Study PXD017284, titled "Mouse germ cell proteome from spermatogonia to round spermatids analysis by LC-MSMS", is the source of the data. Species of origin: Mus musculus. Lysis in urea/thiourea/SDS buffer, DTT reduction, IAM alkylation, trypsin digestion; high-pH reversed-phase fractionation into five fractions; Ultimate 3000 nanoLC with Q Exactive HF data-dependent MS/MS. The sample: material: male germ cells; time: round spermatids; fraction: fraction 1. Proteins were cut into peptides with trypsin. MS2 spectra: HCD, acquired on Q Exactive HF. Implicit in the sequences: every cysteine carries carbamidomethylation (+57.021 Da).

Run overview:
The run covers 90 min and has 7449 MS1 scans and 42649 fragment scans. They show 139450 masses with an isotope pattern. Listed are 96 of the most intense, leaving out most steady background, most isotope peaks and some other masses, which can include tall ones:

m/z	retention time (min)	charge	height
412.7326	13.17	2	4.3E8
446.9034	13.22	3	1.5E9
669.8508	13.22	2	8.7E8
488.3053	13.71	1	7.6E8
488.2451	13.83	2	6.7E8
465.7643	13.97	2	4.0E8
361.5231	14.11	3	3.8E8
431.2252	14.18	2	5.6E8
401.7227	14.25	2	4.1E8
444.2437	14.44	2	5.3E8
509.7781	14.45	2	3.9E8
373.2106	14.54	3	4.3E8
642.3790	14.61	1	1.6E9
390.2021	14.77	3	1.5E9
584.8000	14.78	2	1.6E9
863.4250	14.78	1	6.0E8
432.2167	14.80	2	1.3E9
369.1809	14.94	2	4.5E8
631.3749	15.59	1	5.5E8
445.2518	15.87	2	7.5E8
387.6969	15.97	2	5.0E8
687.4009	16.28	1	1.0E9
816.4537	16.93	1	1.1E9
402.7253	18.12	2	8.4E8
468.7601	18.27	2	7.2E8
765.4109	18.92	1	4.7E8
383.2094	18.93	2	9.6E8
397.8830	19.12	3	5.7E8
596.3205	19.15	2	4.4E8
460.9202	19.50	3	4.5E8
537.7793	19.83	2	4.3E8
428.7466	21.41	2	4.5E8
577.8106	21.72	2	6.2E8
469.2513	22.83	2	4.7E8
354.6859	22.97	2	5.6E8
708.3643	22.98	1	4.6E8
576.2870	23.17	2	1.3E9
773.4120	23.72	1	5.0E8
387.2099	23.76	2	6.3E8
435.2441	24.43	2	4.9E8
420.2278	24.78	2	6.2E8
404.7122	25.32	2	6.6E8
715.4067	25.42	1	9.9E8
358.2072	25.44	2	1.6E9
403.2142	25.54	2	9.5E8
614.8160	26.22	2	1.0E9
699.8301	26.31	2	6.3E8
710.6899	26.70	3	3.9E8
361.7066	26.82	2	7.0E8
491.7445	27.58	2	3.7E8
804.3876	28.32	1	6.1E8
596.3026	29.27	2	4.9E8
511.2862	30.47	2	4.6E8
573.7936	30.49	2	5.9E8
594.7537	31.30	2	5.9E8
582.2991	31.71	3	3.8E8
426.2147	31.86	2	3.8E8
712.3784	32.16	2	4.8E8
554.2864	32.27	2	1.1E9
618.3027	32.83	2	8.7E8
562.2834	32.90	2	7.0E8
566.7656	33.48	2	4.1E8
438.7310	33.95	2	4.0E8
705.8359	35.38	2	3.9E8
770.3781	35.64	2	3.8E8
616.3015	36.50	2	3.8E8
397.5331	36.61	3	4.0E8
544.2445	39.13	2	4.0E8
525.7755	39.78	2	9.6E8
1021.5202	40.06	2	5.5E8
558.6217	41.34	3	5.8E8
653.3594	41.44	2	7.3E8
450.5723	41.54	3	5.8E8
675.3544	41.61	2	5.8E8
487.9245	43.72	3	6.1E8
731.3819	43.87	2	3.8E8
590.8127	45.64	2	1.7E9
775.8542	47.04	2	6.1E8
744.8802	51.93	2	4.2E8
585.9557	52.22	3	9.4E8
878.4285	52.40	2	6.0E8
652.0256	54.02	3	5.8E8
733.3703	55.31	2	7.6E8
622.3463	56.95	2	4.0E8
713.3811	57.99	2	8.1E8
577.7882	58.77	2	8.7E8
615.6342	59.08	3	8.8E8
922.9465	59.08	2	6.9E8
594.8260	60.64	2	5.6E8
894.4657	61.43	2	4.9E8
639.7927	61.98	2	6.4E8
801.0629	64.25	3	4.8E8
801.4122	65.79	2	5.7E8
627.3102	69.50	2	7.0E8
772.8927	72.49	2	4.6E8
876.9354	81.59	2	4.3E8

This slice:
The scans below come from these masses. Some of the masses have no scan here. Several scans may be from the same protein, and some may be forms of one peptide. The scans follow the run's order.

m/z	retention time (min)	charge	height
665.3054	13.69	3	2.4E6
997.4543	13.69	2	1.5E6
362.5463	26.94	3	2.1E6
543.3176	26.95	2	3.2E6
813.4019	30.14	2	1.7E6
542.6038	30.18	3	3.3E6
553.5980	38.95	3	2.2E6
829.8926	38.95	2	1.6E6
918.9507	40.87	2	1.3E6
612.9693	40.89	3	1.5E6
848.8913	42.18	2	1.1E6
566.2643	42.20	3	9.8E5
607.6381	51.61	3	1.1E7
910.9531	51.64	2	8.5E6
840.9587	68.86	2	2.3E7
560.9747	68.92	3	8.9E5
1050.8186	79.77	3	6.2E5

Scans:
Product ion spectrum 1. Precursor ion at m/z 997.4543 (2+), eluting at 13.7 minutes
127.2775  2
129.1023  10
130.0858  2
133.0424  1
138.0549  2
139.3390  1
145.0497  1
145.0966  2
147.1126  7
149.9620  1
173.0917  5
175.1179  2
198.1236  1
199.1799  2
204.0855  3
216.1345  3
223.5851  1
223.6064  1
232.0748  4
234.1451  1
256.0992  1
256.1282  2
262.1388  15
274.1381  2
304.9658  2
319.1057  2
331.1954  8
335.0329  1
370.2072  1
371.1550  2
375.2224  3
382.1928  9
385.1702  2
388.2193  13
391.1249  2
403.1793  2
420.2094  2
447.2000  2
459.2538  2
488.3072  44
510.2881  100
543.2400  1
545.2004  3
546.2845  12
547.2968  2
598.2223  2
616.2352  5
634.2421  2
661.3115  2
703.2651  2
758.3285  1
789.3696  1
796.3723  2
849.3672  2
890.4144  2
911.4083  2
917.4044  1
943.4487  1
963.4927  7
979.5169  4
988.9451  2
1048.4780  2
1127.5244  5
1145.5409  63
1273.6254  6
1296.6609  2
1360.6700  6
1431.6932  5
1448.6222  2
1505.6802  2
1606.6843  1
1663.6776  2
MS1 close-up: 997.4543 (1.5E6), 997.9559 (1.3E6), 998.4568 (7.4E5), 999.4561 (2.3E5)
ID: TATECASKPGTTQDSAGPSK
Confidence: 0.99
Identified fragments: 147.1126 y1, 234.1451 y2, 331.1954 y3, 388.2193 y4, 459.2538 y5, 546.2845 y6, 661.3115 y7, 789.3696 y8, 890.4144 y9, 1048.4780 y11, 1145.5409 y12, 1273.6254 y13, 1360.6700 y14, 1431.6932 y15, 796.3723 y16(2+), 911.4083 y18(2+), 173.0917 b2, 274.1381 b3, 403.1793 b4, 634.2421 b6, 849.3672 b8, 1448.6222 b14, 1606.6843 b16, 129.1023 y1-18, 130.0858 y1-17, 216.1345 y2-18, 370.2072 y4-18, 1127.5244 y12-18, 256.1282 b3-18, 385.1702 b4-18, 545.2004 b5-18, 616.2352 b6-18, 703.2651 b7-18, 145.0966 a2, 988.9451 parent-17(2+), 232.0748 internal CA, 319.1057 internal CAS, 391.1249 internal TEC, 447.2000 internal CASK, 133.0424 imm. C(cam)

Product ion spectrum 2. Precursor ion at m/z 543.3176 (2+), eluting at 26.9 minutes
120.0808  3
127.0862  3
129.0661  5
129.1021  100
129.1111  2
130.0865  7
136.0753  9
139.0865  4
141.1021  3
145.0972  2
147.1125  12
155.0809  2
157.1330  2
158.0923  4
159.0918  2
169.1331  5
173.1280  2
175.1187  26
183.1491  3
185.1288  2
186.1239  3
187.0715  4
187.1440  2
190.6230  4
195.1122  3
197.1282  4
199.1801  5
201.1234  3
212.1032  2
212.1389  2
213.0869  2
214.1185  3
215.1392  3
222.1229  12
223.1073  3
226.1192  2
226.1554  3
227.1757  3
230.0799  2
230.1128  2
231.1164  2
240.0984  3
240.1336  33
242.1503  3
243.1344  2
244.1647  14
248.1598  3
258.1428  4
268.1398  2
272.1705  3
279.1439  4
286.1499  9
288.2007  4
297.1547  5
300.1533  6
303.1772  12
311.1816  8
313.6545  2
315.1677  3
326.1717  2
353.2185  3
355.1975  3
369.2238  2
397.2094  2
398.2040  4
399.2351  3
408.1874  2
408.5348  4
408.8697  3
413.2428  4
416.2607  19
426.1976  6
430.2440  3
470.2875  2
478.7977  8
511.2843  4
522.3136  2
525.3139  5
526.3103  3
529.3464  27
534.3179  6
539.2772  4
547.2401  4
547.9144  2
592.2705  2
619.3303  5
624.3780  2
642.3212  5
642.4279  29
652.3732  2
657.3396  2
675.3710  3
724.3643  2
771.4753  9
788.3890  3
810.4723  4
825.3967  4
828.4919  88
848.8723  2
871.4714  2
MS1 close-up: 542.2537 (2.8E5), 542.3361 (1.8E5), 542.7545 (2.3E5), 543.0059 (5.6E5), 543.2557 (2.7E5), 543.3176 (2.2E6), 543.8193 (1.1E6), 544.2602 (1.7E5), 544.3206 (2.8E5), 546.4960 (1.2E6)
ID: EKGELLIQR
Confidence: 0.99
Identified fragments: 175.1187 y1, 303.1772 y2, 416.2607 y3, 529.3464 y4, 642.4279 y5, 771.4753 y6, 828.4919 y7, 478.7977 y8(2+), 258.1428 b2, 315.1677 b3, 158.0923 y1-17, 286.1499 y2-17, 399.2351 y3-17, 470.2875 y8-17(2+), 240.1336 b2-18, 297.1547 b3-18, 426.1976 b4-18, 539.2772 b5-18, 534.3179 parent-18(2+), 186.1239 internal KG, 187.0715 internal GE, 199.1801 internal LL-28, 215.1392 internal EL-28, 227.1757 internal LL, 242.1503 internal IQ, 243.1344 internal EL, 300.1533 internal GEL

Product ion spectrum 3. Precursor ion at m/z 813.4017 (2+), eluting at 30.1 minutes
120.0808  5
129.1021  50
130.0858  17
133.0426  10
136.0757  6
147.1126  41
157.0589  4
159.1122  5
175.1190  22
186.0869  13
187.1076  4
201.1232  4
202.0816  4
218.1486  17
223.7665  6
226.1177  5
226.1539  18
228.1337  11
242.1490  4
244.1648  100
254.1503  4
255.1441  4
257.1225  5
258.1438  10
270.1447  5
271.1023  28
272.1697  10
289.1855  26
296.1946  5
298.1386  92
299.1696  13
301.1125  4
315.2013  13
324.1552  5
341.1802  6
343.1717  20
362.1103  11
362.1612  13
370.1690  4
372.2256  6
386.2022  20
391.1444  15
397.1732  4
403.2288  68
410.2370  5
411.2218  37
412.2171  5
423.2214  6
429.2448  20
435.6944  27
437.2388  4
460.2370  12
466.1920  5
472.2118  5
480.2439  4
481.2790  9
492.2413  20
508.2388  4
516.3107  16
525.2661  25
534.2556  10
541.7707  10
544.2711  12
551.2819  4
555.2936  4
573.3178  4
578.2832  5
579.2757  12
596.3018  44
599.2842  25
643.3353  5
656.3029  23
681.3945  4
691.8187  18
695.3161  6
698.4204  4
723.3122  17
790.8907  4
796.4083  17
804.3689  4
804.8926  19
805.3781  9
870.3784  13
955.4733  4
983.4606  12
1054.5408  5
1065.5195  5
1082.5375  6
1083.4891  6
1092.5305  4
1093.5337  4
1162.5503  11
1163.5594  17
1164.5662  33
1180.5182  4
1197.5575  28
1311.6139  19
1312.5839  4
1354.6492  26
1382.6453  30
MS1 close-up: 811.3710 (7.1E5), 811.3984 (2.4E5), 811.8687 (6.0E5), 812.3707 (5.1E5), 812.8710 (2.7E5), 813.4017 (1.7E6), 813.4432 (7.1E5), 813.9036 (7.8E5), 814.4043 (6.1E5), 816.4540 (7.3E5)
ID: RADENHFLVDNAPK
Confidence: 0.99
Identified fragments: 147.1126 y1, 244.1648 y2, 315.2013 y3, 429.2448 y4, 544.2711 y5, 643.3353 y6, 343.1717 b3, 472.2118 b4, 723.3122 b6, 870.3784 b7, 435.6944 b7(2+), 983.4606 b8, 492.2413 b8(2+), 1082.5375 b9, 541.7707 b9(2+), 1197.5575 b10, 599.2842 b10(2+), 1311.6139 b11, 656.3029 b11(2+), 1382.6453 b12, 691.8187 b12(2+), 129.1021 y1-18, 130.0858 y1-17, 226.1539 y2-18, 412.2171 y4-17, 1065.5195 b9-17, 1180.5182 b10-17, 695.3161 a6, 955.4733 a8, 1054.5408 a9, 1354.6492 a12, 804.8926 parent-17(2+), 301.1125 internal DNA, 120.0808 imm. F

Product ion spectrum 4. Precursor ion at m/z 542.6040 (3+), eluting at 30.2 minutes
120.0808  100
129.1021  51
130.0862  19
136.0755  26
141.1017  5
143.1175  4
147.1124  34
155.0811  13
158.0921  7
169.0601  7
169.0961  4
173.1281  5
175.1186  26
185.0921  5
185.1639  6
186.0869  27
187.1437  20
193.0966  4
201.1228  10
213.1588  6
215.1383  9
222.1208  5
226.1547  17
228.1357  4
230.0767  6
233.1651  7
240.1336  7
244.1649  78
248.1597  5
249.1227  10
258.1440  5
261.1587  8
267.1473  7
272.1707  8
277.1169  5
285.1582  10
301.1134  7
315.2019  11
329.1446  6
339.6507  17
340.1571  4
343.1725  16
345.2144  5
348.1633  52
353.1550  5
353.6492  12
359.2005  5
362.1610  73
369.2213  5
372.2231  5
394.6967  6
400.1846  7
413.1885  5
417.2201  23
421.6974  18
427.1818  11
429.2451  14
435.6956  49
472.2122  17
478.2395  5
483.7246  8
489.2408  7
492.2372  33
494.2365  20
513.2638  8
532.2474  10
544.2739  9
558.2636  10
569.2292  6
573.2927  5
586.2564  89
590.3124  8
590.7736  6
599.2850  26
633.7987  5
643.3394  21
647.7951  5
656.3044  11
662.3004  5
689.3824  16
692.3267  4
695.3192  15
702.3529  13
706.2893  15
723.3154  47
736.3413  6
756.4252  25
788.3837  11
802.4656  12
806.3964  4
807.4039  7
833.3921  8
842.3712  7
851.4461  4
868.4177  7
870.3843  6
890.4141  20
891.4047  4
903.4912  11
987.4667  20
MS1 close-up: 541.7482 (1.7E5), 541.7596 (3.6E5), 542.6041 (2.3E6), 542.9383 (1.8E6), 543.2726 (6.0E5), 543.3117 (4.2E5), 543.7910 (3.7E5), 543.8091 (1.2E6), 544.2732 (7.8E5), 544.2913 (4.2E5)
The same neutral mass as scan 3, at another charge and at about the same time. The peaks in common include that scan's b10(2+), b11(2+), y1, y2, y3, y4, y5 and y6.
ID: RADENHFLVDNAPK
Confidence: 0.99
Identified fragments: 147.1124 y1, 244.1649 y2, 315.2019 y3, 429.2451 y4, 544.2739 y5, 643.3394 y6, 756.4252 y7, 903.4912 y8, 343.1725 b3, 472.2122 b4, 586.2564 b5, 723.3154 b6, 362.1610 b6(2+), 870.3843 b7, 435.6956 b7(2+), 492.2372 b8(2+), 599.2850 b10(2+), 656.3044 b11(2+), 129.1021 y1-18, 130.0862 y1-17, 226.1547 y2-18, 569.2292 b5-17, 706.2893 b6-17, 353.1550 b6-18(2+), 353.6492 b6-17(2+), 427.1818 b7-17(2+), 483.7246 b8-17(2+), 590.7736 b10-17(2+), 647.7951 b11-17(2+), 558.2636 a5, 695.3192 a6, 141.1017 internal AP-28, 158.0921 internal NA-28, 169.0961 internal AP, 185.1639 internal LV-28, 186.0869 internal NA, 213.1588 internal LV, 230.0767 internal DN, 233.1651 internal FL-28, 261.1587 internal FL, 301.1134 internal DNA, 329.1446 internal VDN, 400.1846 internal VDNA, 120.0808 imm. F

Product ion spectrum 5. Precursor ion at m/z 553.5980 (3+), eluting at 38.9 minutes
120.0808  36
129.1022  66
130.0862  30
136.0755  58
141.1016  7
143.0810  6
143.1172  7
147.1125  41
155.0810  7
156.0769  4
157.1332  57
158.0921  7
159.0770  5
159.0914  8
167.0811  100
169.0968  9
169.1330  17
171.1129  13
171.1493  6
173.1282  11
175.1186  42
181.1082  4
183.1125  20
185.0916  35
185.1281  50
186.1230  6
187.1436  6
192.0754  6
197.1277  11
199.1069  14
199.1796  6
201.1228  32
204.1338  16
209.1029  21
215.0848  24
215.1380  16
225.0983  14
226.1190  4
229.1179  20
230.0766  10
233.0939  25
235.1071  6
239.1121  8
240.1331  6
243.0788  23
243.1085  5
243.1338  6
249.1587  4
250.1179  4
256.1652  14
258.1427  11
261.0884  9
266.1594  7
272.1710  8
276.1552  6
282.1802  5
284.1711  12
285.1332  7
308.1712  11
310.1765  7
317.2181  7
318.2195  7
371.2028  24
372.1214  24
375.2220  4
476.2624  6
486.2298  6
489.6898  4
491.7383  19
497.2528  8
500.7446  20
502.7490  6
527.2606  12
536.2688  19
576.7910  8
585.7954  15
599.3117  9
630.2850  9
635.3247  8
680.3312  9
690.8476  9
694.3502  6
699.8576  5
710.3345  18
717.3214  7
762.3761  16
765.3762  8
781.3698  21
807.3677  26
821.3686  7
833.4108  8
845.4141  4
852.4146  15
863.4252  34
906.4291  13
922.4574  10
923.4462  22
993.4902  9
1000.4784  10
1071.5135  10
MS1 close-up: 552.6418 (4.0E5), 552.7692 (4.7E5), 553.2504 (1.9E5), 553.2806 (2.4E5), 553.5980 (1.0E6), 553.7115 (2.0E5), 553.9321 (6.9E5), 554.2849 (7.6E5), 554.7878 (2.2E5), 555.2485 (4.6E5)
ID: EMEVVAHTYLDSHK
Confidence: 0.99
Identified fragments: 147.1125 y1, 284.1711 y2, 371.2028 y3, 486.2298 y4, 599.3117 y5, 762.3761 y6, 863.4252 y7, 1000.4784 y8, 500.7446 y8(2+), 1071.5135 y9, 536.2688 y9(2+), 585.7954 y10(2+), 635.3247 y11(2+), 699.8576 y12(2+), 765.3762 y13(2+), 261.0884 b2, 129.1022 y1-18, 130.0862 y1-17, 266.1594 y2-18, 235.1071 y4-17(2+), 845.4141 y7-18, 491.7383 y8-18(2+), 527.2606 y9-18(2+), 576.7910 y10-18(2+), 690.8476 y12-18(2+), 243.0788 b2-18, 372.1214 b3-18, 233.0939 a2, 308.1712 internal VAH, 136.0755 imm. Y

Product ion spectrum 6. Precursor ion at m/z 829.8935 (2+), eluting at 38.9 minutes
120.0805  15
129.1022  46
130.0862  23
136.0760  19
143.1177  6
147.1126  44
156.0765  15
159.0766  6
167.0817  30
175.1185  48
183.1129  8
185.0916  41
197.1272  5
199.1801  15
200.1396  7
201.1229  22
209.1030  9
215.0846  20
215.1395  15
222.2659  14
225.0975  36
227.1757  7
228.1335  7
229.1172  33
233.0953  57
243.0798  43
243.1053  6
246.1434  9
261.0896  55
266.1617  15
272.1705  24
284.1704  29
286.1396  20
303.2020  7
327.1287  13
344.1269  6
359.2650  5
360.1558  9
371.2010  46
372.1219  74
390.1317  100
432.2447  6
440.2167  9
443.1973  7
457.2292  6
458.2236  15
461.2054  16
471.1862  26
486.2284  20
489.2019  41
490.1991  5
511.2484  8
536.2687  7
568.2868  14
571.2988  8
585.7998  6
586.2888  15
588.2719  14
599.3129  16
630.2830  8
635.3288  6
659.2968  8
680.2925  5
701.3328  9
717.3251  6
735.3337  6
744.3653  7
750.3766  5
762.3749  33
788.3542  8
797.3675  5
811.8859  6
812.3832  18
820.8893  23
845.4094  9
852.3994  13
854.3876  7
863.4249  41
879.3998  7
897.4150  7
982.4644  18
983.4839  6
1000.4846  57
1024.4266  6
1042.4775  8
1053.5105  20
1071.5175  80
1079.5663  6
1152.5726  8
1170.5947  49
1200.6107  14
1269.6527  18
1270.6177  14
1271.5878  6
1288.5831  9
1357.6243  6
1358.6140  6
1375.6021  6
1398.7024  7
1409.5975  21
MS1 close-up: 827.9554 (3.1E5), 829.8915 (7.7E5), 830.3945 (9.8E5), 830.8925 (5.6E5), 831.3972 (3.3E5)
Same neutral mass as scan 5, at another charge and at about the same time. Shared peaks include that scan's y5, y6, y7, y8, y9, y9(2+), y10(2+) and y11(2+).
ID: EMEVVAHTYLDSHK
Confidence: 0.99
Identified fragments: 147.1126 y1, 284.1704 y2, 371.2010 y3, 486.2284 y4, 599.3129 y5, 762.3749 y6, 863.4249 y7, 1000.4846 y8, 1071.5175 y9, 536.2687 y9(2+), 1170.5947 y10, 585.7998 y10(2+), 1269.6527 y11, 635.3288 y11(2+), 1398.7024 y12, 261.0896 b2, 390.1317 b3, 489.2019 b4, 588.2719 b5, 659.2968 b6, 897.4150 b8, 1288.5831 b11, 1375.6021 b12, 129.1022 y1-18, 130.0862 y1-17, 266.1617 y2-18, 744.3653 y6-18, 845.4094 y7-18, 982.4644 y8-18, 1053.5105 y9-18, 1152.5726 y10-18, 243.0798 b2-18, 372.1219 b3-18, 471.1862 b4-18, 879.3998 b8-18, 1042.4775 b9-18, 1357.6243 b12-18, 233.0953 a2, 461.2054 a4, 820.8893 parent-18(2+), 201.1229 internal EV-28, 209.1030 internal AH, 225.0975 internal SH, 229.1172 internal EV, 360.1558 internal MEV, 136.0760 imm. Y

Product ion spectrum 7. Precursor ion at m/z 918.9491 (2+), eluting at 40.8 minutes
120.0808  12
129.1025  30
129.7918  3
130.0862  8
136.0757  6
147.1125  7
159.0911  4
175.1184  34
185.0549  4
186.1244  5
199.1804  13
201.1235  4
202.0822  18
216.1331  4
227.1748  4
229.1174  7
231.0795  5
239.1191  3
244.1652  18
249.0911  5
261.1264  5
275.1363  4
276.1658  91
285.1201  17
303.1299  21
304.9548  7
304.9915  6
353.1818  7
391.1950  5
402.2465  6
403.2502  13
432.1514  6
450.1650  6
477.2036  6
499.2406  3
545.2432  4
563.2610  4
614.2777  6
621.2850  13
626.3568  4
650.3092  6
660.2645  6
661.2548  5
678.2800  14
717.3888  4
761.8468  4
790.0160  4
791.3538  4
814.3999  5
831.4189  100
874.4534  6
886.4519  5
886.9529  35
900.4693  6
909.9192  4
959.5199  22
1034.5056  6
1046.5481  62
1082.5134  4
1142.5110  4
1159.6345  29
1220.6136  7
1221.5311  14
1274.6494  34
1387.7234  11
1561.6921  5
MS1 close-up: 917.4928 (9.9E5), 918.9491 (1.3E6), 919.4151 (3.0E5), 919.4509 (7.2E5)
ID: SNTM[Oxidation]LDISKPITEDTR
Confidence: 0.99
Identified fragments: 175.1184 y1, 276.1658 y2, 391.1950 y3, 621.2850 y5, 831.4189 y7, 959.5199 y8, 1046.5481 y9, 1159.6345 y10, 1274.6494 y11, 1387.7234 y12, 202.0822 b2, 303.1299 b3, 450.1650 b4, 678.2800 b6, 791.3538 b7, 814.3999 y7-17, 185.0549 b2-17, 285.1201 b3-18, 432.1514 b4-18, 545.2432 b5-18, 614.2777 b6-64, 660.2645 b6-18, 661.2548 b6-17, 275.1363 a3, 886.9529 parent-64(2+), 201.1235 internal IS, 216.1331 internal SK, 229.1174 internal LD, 231.0795 internal TM[Oxidation]-18, 249.0911 internal TM[Oxidation], 261.1264 internal M[Oxidation]L, 477.2036 internal TM[Oxidation]LD

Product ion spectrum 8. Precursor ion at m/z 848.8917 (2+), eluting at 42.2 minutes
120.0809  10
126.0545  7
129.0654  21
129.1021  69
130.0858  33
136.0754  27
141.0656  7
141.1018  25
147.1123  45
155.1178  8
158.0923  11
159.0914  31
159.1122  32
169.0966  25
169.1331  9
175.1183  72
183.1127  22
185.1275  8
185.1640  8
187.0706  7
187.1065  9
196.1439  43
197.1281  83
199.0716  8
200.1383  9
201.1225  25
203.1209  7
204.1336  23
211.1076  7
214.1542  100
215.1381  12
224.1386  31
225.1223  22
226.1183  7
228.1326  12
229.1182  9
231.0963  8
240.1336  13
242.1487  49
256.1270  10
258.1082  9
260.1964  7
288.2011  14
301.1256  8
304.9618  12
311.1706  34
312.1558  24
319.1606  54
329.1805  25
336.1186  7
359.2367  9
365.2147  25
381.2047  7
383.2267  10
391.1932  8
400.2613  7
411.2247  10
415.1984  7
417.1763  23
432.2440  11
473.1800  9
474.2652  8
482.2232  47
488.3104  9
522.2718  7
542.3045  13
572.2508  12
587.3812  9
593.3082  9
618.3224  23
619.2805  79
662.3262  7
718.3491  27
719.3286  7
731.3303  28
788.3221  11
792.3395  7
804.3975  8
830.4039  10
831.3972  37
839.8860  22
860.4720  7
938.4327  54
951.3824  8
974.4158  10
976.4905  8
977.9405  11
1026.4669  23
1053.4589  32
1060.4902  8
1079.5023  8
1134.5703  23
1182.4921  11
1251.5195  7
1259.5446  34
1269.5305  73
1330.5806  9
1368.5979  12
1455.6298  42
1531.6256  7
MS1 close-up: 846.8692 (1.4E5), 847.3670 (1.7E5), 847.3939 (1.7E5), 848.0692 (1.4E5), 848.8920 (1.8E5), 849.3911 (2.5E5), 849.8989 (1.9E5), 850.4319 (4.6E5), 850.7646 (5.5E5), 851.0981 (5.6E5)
ID: QLSVSEDGYVHYGDK
Confidence: 0.99
Identified fragments: 147.1123 y1, 319.1606 y3, 482.2232 y4, 619.2805 y5, 718.3491 y6, 938.4327 y8, 1053.4589 y9, 1182.4921 y10, 1269.5305 y11, 1368.5979 y12, 1455.6298 y13, 242.1487 b2, 329.1805 b3, 129.1021 y1-18, 130.0858 y1-17, 1251.5195 y11-18, 224.1386 b2-18, 225.1223 b2-17, 311.1706 b3-18, 312.1558 b3-17, 411.2247 b4-17, 1060.4902 b10-18, 214.1542 a2, 839.8860 parent-18(2+), 159.1122 internal SV-28, 169.0966 internal SV-18, 183.1127 internal LS-18, 187.1065 internal SV, 201.1225 internal LS, 301.1256 internal HY, 336.1186 internal DGY, 136.0754 imm. Y

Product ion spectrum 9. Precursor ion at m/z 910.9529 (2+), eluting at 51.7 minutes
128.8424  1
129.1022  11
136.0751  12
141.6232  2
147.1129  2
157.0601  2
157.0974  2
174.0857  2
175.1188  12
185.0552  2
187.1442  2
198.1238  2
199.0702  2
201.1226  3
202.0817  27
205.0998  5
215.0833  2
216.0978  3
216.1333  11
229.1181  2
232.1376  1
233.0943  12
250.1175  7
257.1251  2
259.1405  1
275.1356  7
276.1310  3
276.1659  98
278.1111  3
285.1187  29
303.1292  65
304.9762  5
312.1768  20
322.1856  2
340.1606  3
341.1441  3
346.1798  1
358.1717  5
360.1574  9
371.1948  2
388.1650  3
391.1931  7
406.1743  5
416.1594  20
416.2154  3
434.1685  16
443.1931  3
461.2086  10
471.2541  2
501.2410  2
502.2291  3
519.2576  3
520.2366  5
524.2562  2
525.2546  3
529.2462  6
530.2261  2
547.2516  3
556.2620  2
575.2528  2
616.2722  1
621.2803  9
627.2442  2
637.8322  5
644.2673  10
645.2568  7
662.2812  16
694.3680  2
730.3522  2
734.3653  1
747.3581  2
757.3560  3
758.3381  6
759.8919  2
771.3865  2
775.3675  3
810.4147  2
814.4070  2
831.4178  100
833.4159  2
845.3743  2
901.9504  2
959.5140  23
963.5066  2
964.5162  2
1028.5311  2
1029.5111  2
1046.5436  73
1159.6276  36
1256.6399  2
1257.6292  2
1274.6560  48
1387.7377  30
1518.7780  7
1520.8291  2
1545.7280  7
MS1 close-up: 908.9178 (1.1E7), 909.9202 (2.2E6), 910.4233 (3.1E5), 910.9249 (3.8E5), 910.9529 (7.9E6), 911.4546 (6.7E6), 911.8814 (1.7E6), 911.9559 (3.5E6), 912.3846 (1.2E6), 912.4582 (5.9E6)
Compared with scan 7, the neutral mass is about 15.99 Da lighter. The peaks in common include scan 7's y3, y5, y7, y8, y9, y10, y11 and y12. Moved by the same mass: scan 7's b4 to 434.1685, b6 to 662.2812, b7 to 775.3675.
ID: SNTMLDISKPITEDTR
Confidence: 0.99
Identified fragments: 175.1188 y1, 276.1659 y2, 391.1931 y3, 520.2366 y4, 621.2803 y5, 734.3653 y6, 831.4178 y7, 959.5140 y8, 1046.5436 y9, 1159.6276 y10, 1274.6560 y11, 637.8322 y11(2+), 1387.7377 y12, 694.3680 y12(2+), 1518.7780 y13, 759.8919 y13(2+), 810.4147 y14(2+), 202.0817 b2, 303.1292 b3, 434.1685 b4, 547.2516 b5, 662.2812 b6, 775.3675 b7, 1545.7280 b14, 259.1405 y2-17, 502.2291 y4-18, 471.2541 y8-18(2+), 1028.5311 y9-18, 1029.5111 y9-17, 1256.6399 y11-18, 1257.6292 y11-17, 185.0552 b2-17, 285.1187 b3-18, 416.1594 b4-18, 529.2462 b5-18, 530.2261 b5-17, 644.2673 b6-18, 645.2568 b6-17, 757.3560 b7-18, 758.3381 b7-17, 845.3743 b8-17, 174.0857 a2, 275.1356 a3, 406.1743 a4, 519.2576 a5, 901.9504 parent-18(2+), 198.1238 internal SK-18, 201.1226 internal IS, 205.0998 internal TM-28, 215.0833 internal TM-18, 216.0978 internal NT, 216.1333 internal SK, 229.1181 internal LD, 233.0943 internal TM, 346.1798 internal TML, 360.1574 internal MLD, 461.2086 internal TMLD, 556.2620 internal PITED

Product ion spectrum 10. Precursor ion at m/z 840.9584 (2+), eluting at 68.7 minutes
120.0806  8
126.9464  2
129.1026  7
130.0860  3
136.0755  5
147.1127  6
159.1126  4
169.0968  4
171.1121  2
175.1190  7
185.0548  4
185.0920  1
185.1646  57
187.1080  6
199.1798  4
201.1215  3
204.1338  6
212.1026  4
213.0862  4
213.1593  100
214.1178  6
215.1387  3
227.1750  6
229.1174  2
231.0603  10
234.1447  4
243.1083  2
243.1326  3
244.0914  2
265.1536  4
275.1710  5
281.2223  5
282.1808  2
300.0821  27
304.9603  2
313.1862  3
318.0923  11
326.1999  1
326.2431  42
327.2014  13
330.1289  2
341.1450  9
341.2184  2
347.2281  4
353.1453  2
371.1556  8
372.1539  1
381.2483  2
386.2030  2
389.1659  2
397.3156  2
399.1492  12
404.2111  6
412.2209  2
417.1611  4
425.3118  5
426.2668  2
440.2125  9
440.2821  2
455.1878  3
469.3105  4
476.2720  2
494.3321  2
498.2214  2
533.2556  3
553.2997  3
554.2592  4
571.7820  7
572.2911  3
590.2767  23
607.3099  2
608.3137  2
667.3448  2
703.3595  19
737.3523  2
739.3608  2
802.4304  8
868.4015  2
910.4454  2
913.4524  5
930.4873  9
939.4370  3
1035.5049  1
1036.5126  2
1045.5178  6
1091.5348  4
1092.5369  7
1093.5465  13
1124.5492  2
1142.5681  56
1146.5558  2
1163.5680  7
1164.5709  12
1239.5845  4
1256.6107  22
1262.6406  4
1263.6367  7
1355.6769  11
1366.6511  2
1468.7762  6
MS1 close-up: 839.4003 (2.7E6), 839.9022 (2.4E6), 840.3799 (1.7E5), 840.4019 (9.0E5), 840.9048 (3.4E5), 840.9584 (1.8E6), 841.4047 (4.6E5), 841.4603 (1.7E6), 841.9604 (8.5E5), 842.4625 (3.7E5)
ID: VIIVNPDQVLGEEAGK
Confidence: 0.99
Identified fragments: 147.1127 y1, 204.1338 y2, 275.1710 y3, 404.2111 y4, 533.2556 y5, 590.2767 y6, 703.3595 y7, 802.4304 y8, 930.4873 y9, 1045.5178 y10, 1142.5681 y11, 571.7820 y11(2+), 1256.6107 y12, 1355.6769 y13, 213.1593 b2, 326.2431 b3, 425.3118 b4, 129.1026 y1-18, 130.0860 y1-17, 187.1080 y2-17, 386.2030 y4-18, 913.4524 y9-17, 1124.5492 y11-18, 1239.5845 y12-17, 185.1646 a2, 397.3156 a4, 171.1121 internal LG, 185.0920 internal PD-28, 199.1798 internal II-28, 212.1026 internal NP, 213.0862 internal PD, 214.1178 internal VN, 227.1750 internal II, 244.0914 internal DQ, 327.2014 internal IVN, 330.1289 internal EEA, 341.1450 internal PDQ, 341.2184 internal QVL, 440.2125 internal PDQV, 455.1878 internal NPDQ, 553.2997 internal PDQVL

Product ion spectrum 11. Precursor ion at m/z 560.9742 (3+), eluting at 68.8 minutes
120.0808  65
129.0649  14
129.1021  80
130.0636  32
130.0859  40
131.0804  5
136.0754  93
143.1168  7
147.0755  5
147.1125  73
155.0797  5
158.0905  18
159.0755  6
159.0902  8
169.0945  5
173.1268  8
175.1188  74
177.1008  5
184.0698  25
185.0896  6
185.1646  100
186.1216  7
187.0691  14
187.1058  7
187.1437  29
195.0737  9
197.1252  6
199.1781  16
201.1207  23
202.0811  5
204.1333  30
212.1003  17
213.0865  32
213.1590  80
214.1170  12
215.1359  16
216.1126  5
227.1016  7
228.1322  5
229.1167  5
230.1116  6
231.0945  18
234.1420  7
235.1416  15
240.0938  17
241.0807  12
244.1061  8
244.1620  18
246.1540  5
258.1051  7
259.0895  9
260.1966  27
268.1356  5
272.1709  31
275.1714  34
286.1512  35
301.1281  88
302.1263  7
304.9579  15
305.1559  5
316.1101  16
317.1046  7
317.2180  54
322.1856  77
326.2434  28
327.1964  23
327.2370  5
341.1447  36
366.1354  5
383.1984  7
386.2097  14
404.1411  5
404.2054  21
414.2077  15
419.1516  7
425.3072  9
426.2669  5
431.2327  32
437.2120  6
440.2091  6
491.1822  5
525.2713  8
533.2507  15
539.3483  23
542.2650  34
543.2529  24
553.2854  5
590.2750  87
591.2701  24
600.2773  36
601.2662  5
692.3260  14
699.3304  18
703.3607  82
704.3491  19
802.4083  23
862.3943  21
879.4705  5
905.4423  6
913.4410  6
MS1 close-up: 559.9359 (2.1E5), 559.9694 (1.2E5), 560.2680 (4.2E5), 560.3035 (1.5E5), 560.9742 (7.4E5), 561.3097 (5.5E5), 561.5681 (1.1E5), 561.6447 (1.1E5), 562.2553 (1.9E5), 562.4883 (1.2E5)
Same neutral mass as scan 10, in a different charge state and at about the same time. Shared peaks include that scan's b3, b4, y1, y2, y3, y5, y6 and y7.
ID: VIIVNPDQVLGEEAGK
Confidence: 0.99
Identified fragments: 147.1125 y1, 204.1333 y2, 275.1714 y3, 533.2507 y5, 590.2750 y6, 703.3607 y7, 213.1590 b2, 326.2434 b3, 425.3072 b4, 539.3483 b5, 129.1021 y1-18, 130.0859 y1-17, 186.1216 y2-18, 187.1058 y2-17, 185.1646 a2, 258.1051 internal EAG, 316.1101 internal GEE, 341.1447 internal PDQ, 440.2091 internal PDQV

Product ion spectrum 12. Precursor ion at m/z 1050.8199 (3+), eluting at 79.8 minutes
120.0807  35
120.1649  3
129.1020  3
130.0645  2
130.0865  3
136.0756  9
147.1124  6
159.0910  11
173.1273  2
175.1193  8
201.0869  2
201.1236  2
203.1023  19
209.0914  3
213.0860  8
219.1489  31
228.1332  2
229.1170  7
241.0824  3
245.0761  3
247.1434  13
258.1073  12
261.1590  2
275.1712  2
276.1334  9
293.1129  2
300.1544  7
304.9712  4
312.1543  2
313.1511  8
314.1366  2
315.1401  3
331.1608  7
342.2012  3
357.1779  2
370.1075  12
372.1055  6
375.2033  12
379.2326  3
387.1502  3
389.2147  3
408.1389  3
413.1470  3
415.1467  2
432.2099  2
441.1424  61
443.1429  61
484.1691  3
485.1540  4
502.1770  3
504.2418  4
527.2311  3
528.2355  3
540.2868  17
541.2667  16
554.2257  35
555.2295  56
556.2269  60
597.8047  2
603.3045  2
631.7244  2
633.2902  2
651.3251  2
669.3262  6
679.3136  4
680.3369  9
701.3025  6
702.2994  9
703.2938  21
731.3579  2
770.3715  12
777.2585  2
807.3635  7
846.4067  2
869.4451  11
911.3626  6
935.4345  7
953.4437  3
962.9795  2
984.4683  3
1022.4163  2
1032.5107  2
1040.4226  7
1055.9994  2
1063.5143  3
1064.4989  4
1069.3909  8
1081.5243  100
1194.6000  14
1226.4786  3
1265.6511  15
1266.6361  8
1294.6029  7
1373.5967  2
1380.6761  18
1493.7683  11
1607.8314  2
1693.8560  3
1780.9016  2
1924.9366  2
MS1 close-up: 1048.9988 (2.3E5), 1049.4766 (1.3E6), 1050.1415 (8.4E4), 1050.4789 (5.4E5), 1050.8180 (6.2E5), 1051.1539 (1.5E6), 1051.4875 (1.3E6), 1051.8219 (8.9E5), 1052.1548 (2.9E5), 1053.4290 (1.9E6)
ID: FVQEEDYEWGSSSILDALPDVTEHQQK
Confidence: 0.99
Identified fragments: 147.1124 y1, 275.1712 y2, 540.2868 y4, 669.3262 y5, 770.3715 y6, 869.4451 y7, 984.4683 y8, 1081.5243 y9, 541.2667 y9(2+), 1194.6000 y10, 597.8047 y10(2+), 1265.6511 y11, 1380.6761 y12, 1493.7683 y13, 1693.8560 y15, 1780.9016 y16, 1924.9366 y18, 962.9795 y18(2+), 247.1434 b2, 375.2033 b3, 504.2418 b4, 633.2902 b5, 911.3626 b7, 1040.4226 b8, 1226.4786 b9, 129.1020 y1-18, 130.0865 y1-17, 651.3251 y5-18, 1063.5143 y9-18, 1064.4989 y9-17, 1022.4163 b8-18, 219.1489 a2, 173.1273 internal SI-28, 201.1236 internal SI, 213.0860 internal PD, 228.1332 internal VQ, 229.1170 internal LD, 245.0761 internal ED, 258.1073 internal QE, 293.1129 internal YE, 300.1544 internal LDA, 312.1543 internal PDV, 342.2012 internal ILD, 357.1779 internal VQE, 387.1502 internal QEE, 408.1389 internal EDY, 502.1770 internal QEED, 120.0807 imm. F, 136.0756 imm. Y, 159.0910 imm. W

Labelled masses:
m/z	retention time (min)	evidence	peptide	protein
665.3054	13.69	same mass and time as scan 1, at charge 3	TATECASKPGTTQDSAGPSK	Rtf2
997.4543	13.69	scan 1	TATECASKPGTTQDSAGPSK	Rtf2
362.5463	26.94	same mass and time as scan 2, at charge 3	EKGELLIQR	Cfap161
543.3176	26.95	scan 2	EKGELLIQR	Cfap161
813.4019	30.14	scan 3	RADENHFLVDNAPK	Topbp1
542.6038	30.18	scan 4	RADENHFLVDNAPK	Topbp1
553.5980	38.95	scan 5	EMEVVAHTYLDSHK	Cfap161
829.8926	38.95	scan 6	EMEVVAHTYLDSHK	Cfap161
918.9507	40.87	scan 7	SNTM[Oxidation]LDISKPITEDTR	Cfap161
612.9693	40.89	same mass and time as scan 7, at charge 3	SNTM[Oxidation]LDISKPITEDTR	Cfap161
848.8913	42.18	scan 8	QLSVSEDGYVHYGDK	Cfap161
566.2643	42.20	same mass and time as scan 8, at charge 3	QLSVSEDGYVHYGDK	Cfap161
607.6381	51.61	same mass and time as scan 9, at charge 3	SNTMLDISKPITEDTR	Cfap161
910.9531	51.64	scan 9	SNTMLDISKPITEDTR	Cfap161
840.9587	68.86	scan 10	VIIVNPDQVLGEEAGK	Cfap161
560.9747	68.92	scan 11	VIIVNPDQVLGEEAGK	Cfap161
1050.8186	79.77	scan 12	FVQEEDYEWGSSSILDALPDVTEHQQK	Topbp1

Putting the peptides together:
- Scans 2, 5, 6, 7, 8, 9, 10 and 11: 5 peptides of Cilia- and flagella-associated protein 161 (Cfap161, Q6P8Y0). These scans cover residues 34-42, 55-85, 246-259 and 278-293 of its 303 residues.
- Scans 3, 4 and 12: 2 peptides of DNA topoisomerase 2-binding protein 1 (Topbp1, Q6ZQF0). These scans cover residues 733-746 and 1339-1365 of its 1515 residues.